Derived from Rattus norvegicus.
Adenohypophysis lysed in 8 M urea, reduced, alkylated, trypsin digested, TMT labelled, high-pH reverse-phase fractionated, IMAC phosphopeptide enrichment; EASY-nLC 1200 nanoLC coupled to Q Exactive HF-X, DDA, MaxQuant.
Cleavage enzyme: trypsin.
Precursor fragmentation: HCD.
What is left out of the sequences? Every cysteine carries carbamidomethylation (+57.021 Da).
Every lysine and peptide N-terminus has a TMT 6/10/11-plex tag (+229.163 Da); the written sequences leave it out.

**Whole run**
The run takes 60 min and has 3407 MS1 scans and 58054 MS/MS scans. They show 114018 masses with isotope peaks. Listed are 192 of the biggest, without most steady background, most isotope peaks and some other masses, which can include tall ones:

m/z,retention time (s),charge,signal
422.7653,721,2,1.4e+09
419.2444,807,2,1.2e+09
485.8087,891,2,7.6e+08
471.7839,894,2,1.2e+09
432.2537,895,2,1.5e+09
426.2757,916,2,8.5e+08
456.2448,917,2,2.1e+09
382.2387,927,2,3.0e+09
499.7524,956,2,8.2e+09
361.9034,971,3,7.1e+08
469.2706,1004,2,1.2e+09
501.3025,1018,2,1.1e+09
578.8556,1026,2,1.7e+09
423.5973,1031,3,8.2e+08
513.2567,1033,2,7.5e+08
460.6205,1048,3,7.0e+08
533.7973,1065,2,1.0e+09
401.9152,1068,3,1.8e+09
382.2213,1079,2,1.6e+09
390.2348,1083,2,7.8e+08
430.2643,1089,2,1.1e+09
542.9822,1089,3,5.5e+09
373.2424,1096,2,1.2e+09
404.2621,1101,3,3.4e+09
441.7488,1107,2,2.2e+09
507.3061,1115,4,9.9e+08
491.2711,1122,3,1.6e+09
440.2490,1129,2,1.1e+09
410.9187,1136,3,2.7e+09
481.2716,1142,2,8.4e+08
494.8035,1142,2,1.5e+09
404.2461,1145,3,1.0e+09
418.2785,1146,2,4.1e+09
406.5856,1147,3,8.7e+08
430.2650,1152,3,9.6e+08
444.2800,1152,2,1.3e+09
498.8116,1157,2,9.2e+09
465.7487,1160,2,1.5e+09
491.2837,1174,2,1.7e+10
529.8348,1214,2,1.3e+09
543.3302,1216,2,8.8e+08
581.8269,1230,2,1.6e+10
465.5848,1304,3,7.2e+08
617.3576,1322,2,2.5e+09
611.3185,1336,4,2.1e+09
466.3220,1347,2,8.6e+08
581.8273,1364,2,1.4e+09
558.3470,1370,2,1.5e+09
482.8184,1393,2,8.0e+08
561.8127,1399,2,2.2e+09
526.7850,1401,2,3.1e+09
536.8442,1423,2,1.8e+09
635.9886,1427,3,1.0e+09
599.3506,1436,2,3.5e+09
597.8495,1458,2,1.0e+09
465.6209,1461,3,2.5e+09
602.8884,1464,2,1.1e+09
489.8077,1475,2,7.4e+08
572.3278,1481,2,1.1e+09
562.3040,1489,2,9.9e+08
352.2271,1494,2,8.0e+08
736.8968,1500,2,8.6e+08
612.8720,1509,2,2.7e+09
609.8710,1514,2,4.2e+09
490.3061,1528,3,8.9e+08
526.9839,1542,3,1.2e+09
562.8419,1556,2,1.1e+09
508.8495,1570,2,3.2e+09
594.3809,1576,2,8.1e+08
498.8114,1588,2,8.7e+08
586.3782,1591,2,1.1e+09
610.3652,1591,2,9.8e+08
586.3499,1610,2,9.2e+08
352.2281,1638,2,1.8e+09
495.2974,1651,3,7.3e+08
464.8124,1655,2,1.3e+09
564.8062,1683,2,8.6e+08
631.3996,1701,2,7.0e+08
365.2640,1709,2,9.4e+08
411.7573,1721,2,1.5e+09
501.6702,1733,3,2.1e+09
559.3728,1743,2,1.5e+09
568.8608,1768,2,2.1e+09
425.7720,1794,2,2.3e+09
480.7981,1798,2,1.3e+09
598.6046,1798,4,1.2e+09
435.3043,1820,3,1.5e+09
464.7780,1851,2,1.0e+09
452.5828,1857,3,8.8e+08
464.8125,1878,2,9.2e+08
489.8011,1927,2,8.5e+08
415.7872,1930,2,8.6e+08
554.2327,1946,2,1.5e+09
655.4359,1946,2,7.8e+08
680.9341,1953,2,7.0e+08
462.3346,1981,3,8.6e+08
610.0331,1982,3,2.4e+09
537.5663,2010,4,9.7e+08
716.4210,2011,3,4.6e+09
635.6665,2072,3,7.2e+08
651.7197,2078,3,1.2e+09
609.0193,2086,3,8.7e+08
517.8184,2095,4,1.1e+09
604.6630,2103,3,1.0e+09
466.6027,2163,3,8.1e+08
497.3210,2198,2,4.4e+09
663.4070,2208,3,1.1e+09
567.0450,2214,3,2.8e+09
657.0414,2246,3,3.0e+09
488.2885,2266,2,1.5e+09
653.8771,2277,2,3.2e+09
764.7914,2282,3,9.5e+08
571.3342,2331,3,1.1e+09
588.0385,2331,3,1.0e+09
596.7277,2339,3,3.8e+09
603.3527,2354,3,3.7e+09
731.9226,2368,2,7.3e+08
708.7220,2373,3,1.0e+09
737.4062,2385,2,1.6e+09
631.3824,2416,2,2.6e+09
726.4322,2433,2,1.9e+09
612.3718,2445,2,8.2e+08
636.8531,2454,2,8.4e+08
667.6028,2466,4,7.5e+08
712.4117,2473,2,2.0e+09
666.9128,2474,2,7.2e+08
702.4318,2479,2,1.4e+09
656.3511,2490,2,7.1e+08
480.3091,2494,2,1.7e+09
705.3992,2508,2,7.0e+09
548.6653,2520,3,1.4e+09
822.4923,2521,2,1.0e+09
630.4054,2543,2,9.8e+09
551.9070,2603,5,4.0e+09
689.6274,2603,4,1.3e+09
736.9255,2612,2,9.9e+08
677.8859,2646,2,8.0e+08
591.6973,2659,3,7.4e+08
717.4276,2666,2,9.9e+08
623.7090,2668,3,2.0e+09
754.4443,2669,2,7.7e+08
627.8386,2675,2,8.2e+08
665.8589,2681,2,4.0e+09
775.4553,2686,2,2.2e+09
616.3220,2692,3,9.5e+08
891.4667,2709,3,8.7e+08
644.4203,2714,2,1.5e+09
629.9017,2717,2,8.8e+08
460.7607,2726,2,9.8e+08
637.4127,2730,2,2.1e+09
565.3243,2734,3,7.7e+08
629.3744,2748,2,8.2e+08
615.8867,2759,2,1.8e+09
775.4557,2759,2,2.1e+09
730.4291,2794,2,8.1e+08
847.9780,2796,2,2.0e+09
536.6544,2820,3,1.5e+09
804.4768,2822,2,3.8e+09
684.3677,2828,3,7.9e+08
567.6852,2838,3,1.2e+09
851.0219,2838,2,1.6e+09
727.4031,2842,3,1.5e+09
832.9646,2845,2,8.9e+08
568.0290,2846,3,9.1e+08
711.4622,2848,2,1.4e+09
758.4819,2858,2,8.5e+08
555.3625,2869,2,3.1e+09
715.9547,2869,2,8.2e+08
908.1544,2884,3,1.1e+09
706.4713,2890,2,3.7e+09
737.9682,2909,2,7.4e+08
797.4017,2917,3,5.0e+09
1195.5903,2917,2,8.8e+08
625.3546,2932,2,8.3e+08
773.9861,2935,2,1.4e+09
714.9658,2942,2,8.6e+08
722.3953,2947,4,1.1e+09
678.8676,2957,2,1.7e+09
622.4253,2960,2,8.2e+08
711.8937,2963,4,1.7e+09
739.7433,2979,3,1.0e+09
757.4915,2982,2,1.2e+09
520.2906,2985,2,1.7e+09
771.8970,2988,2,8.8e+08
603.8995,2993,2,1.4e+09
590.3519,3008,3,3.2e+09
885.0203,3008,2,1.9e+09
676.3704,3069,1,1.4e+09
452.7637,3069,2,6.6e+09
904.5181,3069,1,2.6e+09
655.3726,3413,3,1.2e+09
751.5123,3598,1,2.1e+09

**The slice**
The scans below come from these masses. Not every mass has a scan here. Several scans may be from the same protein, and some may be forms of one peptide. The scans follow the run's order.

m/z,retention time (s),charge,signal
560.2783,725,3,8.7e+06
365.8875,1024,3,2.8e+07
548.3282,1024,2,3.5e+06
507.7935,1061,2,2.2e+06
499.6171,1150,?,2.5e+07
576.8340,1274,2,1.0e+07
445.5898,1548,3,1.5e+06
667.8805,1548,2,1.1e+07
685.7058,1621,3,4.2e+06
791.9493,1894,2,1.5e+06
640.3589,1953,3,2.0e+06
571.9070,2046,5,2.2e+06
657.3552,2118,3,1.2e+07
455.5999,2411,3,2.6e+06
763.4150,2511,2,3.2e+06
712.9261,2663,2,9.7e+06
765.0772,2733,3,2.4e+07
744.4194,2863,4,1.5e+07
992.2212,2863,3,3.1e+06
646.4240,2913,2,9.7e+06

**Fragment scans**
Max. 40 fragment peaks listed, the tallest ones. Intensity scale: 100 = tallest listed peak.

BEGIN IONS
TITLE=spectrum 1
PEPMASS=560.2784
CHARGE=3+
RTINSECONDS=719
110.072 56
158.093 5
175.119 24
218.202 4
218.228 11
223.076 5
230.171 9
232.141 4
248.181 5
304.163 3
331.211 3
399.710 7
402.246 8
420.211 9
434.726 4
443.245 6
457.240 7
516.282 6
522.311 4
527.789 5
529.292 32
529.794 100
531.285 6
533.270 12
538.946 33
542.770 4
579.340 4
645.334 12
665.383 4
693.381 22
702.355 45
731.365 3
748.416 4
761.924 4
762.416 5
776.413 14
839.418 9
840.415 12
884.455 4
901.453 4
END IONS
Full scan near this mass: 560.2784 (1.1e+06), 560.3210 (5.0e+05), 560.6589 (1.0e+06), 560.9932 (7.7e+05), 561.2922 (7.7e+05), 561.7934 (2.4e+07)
Best hit: no peptide assigned

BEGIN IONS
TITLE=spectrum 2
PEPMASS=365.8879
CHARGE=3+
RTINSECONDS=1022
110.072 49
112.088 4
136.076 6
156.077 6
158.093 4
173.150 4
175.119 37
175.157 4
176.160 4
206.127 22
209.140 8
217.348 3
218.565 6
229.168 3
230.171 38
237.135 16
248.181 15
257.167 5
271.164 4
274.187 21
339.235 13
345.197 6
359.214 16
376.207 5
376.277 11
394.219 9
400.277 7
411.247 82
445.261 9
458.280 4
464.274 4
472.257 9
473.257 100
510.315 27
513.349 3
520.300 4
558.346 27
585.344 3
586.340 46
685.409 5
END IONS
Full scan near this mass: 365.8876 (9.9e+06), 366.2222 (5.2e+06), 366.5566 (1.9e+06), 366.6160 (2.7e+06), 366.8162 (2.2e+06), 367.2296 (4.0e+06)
Best hit: ENIVHVR
Posterior probability: 99%
Explained peaks: y1 +R 175.119 | y2 +V 274.187 | y3 +H 411.247 | y3^2+ 206.127 | y4 +V 510.315 | b1 +E 359.214 | b2 +N 473.257 | b3 +I 586.340 | b4 +V 685.409 | y1-NH3 158.093 | y3-NH3 394.219 | a2 445.261 | a3 558.346 | int(VH-CO) 209.140 | int(VH) 237.135 | imm H 110.072 | imm R-NH3 112.088 | tag ion 230.171

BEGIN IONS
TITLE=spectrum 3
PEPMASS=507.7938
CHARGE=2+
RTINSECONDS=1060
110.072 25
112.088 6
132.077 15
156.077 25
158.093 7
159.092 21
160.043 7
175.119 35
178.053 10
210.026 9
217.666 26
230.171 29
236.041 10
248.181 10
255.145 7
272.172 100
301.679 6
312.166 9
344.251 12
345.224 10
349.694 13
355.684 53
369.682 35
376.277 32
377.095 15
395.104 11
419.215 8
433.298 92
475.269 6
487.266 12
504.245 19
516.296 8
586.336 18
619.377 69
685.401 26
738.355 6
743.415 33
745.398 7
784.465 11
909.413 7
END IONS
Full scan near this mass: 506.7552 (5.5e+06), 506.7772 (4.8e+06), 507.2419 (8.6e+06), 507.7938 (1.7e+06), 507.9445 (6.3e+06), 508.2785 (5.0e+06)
Best hit: TLSPDPR
Posterior probability: 85%
Also possible: something unlisted (confidence 15%)
Explained peaks: y1 +R 175.119 | y2 +P 272.172 | b5 743.415 | y1-NH3 158.093 | y2-NH3 255.145 | imm R-NH3 112.088 | tag ion 230.171

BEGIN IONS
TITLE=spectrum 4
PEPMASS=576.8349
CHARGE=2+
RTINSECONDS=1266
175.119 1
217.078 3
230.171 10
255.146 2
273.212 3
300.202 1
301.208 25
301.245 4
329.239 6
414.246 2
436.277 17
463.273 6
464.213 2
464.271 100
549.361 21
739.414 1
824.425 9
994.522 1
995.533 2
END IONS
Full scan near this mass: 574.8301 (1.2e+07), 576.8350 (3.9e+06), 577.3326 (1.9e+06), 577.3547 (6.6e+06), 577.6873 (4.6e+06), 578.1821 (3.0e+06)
Best hit: VPSPEAAPR
Posterior probability: 90%
Explained peaks: y1 +R 175.119 | y4 +AAP 414.246 | y8 824.425 | b1 +V 329.239 | b5 739.414 | y2-NH3 255.146 | a1 301.245 | tag ion 230.171

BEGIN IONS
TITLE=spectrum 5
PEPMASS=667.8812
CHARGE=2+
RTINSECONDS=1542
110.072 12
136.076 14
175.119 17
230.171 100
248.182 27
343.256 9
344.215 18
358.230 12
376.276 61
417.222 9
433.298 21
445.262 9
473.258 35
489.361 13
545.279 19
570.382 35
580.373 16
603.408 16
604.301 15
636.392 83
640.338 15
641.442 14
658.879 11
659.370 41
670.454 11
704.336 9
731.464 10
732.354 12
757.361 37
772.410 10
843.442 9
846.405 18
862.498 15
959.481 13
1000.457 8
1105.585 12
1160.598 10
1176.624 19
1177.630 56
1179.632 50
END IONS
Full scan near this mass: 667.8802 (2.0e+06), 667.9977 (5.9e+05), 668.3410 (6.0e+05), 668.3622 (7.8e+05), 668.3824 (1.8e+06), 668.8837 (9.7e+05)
Best hit: NEMQNLK
Posterior probability: 99%
Explained peaks: y1 +K 376.276 | y2 +L 489.361 | y3 +N 603.408 | y4 +Q 731.464 | y5 +M 862.498 | b1 +N 344.215 | b2 +E 473.258 | b3 +M 604.301 | b4 +Q 732.354 | b5 +N 846.405 | b6 +L 959.481 | a2 445.262 | p-H2O^2+ 658.879 | p-NH3^2+ 659.370 | tag ion 230.171

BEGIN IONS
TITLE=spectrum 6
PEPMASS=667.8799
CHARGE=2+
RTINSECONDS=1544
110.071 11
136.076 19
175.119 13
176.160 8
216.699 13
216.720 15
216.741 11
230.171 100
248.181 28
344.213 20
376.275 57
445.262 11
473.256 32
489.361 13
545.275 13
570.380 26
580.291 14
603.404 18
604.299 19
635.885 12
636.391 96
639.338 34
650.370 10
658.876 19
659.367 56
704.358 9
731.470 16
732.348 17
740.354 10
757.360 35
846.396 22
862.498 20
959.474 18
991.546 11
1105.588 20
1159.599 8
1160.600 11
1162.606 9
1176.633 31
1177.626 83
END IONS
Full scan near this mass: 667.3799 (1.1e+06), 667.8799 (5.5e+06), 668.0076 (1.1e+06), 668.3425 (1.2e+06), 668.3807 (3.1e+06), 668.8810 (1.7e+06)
Same precursor as scan 5 and at about the same time. The peaks in common include scan 5's b4, b5, b6, y1, y2, y3, y4 and y5.
Best hit: NEMQNLK
Posterior probability: 99%
Explained peaks: y1 +K 376.275 | y2 +L 489.361 | y3 +N 603.404 | y4 +Q 731.470 | y5 +M 862.498 | y6 +E 991.546 | b1 +N 344.213 | b2 +E 473.256 | b3 +M 604.299 | b4 +Q 732.348 | b5 +N 846.396 | b6 +L 959.474 | a2 445.262 | a4 704.358 | p-H2O^2+ 658.876 | p-NH3^2+ 659.367 | tag ion 230.171

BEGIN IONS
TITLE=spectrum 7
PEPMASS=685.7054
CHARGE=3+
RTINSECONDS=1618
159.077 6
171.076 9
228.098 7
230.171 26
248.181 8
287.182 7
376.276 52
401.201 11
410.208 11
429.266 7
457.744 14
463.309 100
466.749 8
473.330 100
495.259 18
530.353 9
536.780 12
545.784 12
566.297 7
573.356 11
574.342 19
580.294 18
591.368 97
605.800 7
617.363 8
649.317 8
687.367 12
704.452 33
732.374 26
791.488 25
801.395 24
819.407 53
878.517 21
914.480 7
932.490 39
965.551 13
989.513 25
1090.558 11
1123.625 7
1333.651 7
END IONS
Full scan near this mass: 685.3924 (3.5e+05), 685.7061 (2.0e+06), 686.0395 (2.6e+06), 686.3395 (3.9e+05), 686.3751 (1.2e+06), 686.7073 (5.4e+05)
Best hit: AQSTDSLGTSSSLQSK
Posterior probability: 99%
Explained peaks: y1 +K 376.276 | y2 +S 463.309 | y3 +Q 591.368 | y4 +L 704.452 | y5 +S 791.488 | y6 +S 878.517 | y7 +S 965.551 | y9 +GT 1123.625 | b2 +AQ 429.266 | b5 +STD 732.374 | b6 +S 819.407 | b7 +L 932.490 | b8 +G 989.513 | b9 +T 1090.558 | y3-H2O 573.356 | y3-NH3 574.342 | y3-H2O^2+ 287.182 | b6-H2O 801.395 | b7-H2O 914.480 | b12-H2O 1333.651 | int(GT) 159.077 | tag ion 230.171

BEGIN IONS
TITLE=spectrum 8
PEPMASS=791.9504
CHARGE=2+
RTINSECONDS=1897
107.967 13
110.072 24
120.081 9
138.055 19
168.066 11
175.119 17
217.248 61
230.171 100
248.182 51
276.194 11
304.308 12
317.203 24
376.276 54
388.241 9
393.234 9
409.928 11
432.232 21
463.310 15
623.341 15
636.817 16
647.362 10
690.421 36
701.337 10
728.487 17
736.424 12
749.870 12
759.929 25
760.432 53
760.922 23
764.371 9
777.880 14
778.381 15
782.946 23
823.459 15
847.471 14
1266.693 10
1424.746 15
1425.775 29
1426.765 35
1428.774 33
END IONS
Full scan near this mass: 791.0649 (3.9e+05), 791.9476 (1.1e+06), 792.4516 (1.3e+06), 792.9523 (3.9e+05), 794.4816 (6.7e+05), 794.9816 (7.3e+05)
Best hit: SAGTTLSICSK
Posterior probability: 99%
Explained peaks: y1 +K 376.276 | y2 +S 463.310 | y3 +C 623.341 | y4 +I 736.424 | y5 +S 823.459 | y10 1266.693 | b1 +S 317.203 | b2 +A 388.241 | b5 +GTT 647.362 | b7 +LS 847.471 | p-H2O^2+ 782.946 | tag ion 230.171

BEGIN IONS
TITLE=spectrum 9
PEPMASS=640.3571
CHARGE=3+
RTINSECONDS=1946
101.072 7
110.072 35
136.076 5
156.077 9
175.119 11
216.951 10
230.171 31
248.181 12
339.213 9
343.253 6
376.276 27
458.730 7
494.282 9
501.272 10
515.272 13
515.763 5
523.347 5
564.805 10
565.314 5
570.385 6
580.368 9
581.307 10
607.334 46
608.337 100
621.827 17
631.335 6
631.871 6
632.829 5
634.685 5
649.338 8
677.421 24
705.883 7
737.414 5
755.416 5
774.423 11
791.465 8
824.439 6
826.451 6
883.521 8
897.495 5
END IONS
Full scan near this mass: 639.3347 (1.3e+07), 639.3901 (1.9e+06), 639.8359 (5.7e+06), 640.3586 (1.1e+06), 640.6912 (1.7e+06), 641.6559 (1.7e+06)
Best hit: RCPGESLVNPGFK
Posterior probability: 99%
Explained peaks: y1 +K 376.276 | y2 +F 523.347 | y3 +G 580.368 | y4 +P 677.421 | y4^2+ 339.213 | y5 +N 791.465 | b6^2+ 458.730 | b7^2+ +L 515.272 | b8^2+ +V 564.805 | b9^2+ +N 621.827 | p-NH3^3+ 634.685 | tag ion 230.171

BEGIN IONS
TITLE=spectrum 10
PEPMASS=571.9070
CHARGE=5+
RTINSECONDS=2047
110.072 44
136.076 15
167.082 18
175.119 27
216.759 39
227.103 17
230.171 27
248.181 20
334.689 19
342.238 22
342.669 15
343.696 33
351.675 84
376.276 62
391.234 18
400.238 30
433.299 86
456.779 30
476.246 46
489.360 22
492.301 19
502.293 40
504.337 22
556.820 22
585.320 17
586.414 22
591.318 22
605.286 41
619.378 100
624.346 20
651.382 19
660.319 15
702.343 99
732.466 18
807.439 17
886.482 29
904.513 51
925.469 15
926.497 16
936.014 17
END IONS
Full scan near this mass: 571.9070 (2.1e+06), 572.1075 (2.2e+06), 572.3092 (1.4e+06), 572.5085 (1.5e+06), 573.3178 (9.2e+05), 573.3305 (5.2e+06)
Best hit: AFHTLLAEPGRPHDVPSVPETAER
Posterior probability: 90%
Explained peaks: y1 +R 175.119 | y4 +TAE 476.246 | y5 +E 605.286 | y6 +P 702.343 | y6^2+ 351.675 | b4^2+ 343.696 | b5^2+ +L 400.238 | b6^2+ +L 456.779 | b7^2+ +A 492.301 | b8^2+ +E 556.820 | b14^2+ 886.482 | b14^3+ 591.318 | b15^2+ +V 936.014 | b15^3+ 624.346 | y6-H2O^2+ 342.669 | y12-NH3^2+ 660.319 | b4-H2O^2+ 334.689 | b5-H2O^2+ 391.234 | int(EP) 227.103 | imm H 110.072 | tag ion 230.171

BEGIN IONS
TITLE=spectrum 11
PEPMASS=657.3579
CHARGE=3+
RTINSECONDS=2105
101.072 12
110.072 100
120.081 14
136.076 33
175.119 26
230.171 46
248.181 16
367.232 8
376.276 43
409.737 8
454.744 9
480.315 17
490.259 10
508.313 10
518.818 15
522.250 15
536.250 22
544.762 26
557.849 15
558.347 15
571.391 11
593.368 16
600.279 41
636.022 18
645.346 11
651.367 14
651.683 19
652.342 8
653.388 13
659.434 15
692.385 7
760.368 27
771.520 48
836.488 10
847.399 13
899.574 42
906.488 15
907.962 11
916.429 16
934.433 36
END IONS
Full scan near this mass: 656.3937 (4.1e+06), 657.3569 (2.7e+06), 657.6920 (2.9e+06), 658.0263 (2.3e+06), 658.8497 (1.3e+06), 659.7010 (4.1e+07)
Best hit: QSAEDSSHQISALVLR
Posterior probability: 99%
Explained peaks: y1 +R 175.119 | y5 571.391 | y8 +QIS 899.574 | y9^2+ +H 518.818 | b4 645.346 | b5 +D 760.368 | b6 +S 847.399 | b7 +S 934.433 | b8^2+ +H 536.250 | b9^2+ +Q 600.279 | b7-H2O 916.429 | p-NH3^3+ 651.683 | imm Q 101.072 | imm H 110.072 | tag ion 230.171

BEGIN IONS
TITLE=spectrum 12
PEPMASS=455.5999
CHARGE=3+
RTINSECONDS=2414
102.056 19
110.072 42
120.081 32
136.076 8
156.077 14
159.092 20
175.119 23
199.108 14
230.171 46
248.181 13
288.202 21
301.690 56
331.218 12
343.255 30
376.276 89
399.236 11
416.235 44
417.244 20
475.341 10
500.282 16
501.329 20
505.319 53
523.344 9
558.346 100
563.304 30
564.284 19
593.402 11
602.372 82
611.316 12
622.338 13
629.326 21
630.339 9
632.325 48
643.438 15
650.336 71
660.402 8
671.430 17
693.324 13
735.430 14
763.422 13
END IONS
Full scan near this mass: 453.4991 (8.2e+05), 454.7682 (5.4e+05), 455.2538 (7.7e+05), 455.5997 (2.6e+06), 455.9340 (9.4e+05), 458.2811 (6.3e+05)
Best hit: not identified
Some peaks fit a peptide that may have been co-isolated: TLGGLEM(+15.99)ELR/3 at m/z 455.25, with y1 175.119 | y2 288.202 | y3 417.244 | b4 558.346 | y4 564.284 | b5 671.430 | y5 693.324

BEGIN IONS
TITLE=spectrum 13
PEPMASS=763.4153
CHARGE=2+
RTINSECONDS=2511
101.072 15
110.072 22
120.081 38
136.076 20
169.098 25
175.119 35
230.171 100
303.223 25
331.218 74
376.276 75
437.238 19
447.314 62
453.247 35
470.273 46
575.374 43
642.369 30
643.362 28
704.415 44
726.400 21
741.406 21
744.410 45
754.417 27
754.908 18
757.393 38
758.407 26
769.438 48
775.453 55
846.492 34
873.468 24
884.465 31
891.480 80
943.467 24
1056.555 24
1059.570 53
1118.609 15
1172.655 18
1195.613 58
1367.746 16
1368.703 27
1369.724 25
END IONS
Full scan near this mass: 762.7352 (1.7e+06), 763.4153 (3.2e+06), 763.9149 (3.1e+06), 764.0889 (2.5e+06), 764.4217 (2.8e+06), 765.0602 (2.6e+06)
Best hit: TPVDDWIPPTR
Posterior probability: 99%
Explained peaks: y1 +R 175.119 | y4 +PPT 470.273 | y6 +WI 769.438 | y7 +D 884.465 | y10 +PVD 1195.613 | b1 +T 331.218 | b4 +PVD 642.369 | b5 +D 757.393 | b6 +W 943.467 | b7 +I 1056.555 | y4-NH3 453.247 | a1 303.223 | p-H2O^2+ 754.417 | p-NH3^2+ 754.908 | tag ion 230.171
Probable second peptide in the scan: EQGVTFPAIGSQAAEQAK/3 at m/z 764.09, with y1 376.276 | y2 447.314 | y3 575.374 | b4 643.362 | y4 704.415 | b5 744.410 | y5 775.453 | y6 846.492 | b6 891.480 | b8 1059.570 | b9 1172.655

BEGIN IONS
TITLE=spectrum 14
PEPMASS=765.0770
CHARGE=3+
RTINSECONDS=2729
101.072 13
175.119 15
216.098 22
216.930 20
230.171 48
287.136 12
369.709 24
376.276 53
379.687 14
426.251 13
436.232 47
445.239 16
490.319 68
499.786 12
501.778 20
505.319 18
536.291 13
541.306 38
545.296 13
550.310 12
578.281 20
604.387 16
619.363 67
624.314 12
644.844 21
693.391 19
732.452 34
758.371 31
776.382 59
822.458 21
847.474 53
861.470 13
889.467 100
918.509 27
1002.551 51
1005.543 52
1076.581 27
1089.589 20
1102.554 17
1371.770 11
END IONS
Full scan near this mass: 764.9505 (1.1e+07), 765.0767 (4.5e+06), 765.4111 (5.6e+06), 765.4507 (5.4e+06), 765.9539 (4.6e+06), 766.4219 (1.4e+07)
Best hit: TCSPTILSQASADLENK
Posterior probability: 99%
Explained peaks: y1 +K 376.276 | y2 +N 490.319 | y3 +E 619.363 | y4 +L 732.452 | y5 +D 847.474 | y6 +A 918.509 | y7 +S 1005.543 | y8 +A 1076.581 | b3 +TCS 578.281 | b5 +PT 776.382 | b6 +I 889.467 | b7 +L 1002.551 | b8 +S 1089.589 | b5-H2O 758.371 | a6 861.470 | int(SQ) 216.098 | int(SQA) 287.136 | imm Q 101.072 | tag ion 230.171

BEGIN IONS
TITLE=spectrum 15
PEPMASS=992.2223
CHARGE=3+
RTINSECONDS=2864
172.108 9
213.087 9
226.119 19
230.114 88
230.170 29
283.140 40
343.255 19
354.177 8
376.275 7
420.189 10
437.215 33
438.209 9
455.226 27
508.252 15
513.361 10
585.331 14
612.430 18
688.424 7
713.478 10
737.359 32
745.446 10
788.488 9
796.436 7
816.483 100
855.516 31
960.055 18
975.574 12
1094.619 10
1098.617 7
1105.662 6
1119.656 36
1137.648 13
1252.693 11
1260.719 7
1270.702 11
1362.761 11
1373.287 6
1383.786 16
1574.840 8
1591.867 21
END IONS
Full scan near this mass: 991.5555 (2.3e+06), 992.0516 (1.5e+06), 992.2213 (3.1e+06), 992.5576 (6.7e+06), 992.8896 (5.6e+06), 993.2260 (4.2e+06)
Best hit: LPTFGAPGQATIPDATLKPNAPQPN
Posterior probability: 90%
Explained peaks: y2 +PN 230.114 | y4 +PQ 455.226 | y7 +PNA 737.359 | y8 +K 1094.619 | y13 1591.867 | y13^2+ 796.436 | b1 +L 343.255 | b4 +PTF 688.424 | b5 +G 745.446 | b6 +A 816.483 | b9 +PGQ 1098.617 | b11 +AT 1270.702 | b12 +I 1383.786 | b18^2+ 1119.656 | b21^2+ +PNA 1260.719 | y2-NH3 213.087 | y4-H2O 437.215 | y11-NH3 1362.761 | y13-NH3 1574.840 | b11-H2O 1252.693 | a3 513.361 | a6 788.488 | int(PQ) 226.119 | int(PGQ) 283.140 | int(APGQ) 354.177 | int(PNAPQ) 508.252 | int(PDATLK) 855.516 | tag ion 230.170

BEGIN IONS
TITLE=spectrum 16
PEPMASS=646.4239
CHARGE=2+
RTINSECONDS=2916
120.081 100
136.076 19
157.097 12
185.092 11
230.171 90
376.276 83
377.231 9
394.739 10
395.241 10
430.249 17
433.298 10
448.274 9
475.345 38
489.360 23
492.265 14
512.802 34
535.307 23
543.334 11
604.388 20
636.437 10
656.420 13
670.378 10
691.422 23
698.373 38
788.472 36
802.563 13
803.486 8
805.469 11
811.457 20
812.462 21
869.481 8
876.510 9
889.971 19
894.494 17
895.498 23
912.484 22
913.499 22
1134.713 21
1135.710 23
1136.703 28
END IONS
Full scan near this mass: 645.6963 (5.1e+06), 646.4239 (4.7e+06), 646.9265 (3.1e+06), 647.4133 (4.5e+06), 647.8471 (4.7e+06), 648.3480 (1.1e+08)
Best hit: AEILFLK
Posterior probability: 99%
Explained peaks: y1 +K 376.276 | y2 +L 489.360 | b2 +AE 430.249 | b3 +I 543.334 | b4 +L 656.420 | b5 +F 803.486 | imm F 120.081 | tag ion 230.171
Probable second peptide in the scan: FASYLTFSPSEVK/3 at m/z 645.36, with b2 448.274 | y2 475.345 | b3 535.307 | y3 604.388 | y4 691.422 | b4 698.373 | y5 788.472 | b5 811.457

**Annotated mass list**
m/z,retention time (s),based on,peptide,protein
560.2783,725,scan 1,unknown,-
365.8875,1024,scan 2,ENIVHVR,Rabep1
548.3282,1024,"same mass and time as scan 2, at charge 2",ENIVHVR,Rabep1
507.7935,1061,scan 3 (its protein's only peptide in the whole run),TLSPDPR,Parn (rests on one peptide)
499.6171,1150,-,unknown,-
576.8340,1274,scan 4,VPSPEAAPR,Paxx
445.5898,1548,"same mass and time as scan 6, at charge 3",NEMQNLK,Trim25
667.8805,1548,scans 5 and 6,NEMQNLK,Trim25
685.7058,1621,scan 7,AQSTDSLGTSSSLQSK,Rabep1
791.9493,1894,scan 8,SAGTTLSICSK,Trim25
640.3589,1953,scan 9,RCPGESLVNPGFK,Paxx
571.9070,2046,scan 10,AFHTLLAEPGRPHDVPSVPETAER,Dido1
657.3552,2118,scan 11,QSAEDSSHQISALVLR,Rabep1
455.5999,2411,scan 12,unknown,-
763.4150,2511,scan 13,TPVDDWIPPTR,Trim25
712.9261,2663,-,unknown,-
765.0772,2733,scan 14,TCSPTILSQASADLENK,Trim25
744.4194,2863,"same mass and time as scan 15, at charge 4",LPTFGAPGQATIPDATLKPNAPQPN,Trim25
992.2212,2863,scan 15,LPTFGAPGQATIPDATLKPNAPQPN,Trim25
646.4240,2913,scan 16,AEILFLK,Rabep1

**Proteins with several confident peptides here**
- Scans 2, 7, 11 and 16: 4 peptides of Rab GTPase-binding effector protein 1 (Rabep1, O35550). These scans cover residues 405-420, 587-602, 686-692 and 704-710 of its 862 residues.
- Scans 4 and 9: 2 peptides of PAXX, non-homologous end joining factor (Paxx, A0A0G2QC22). These scans cover residues 134-142 and 200-212 of its 225 residues.
- Scans 5, 6, 8, 13, 14 and 15: 5 peptides of E3 ubiquitin/ISG15 ligase TRIM25 (Trim25, Q6P7B3). These scans cover residues 84-94, 184-200, 285-291, 422-446 and 633-643 of its 643 residues.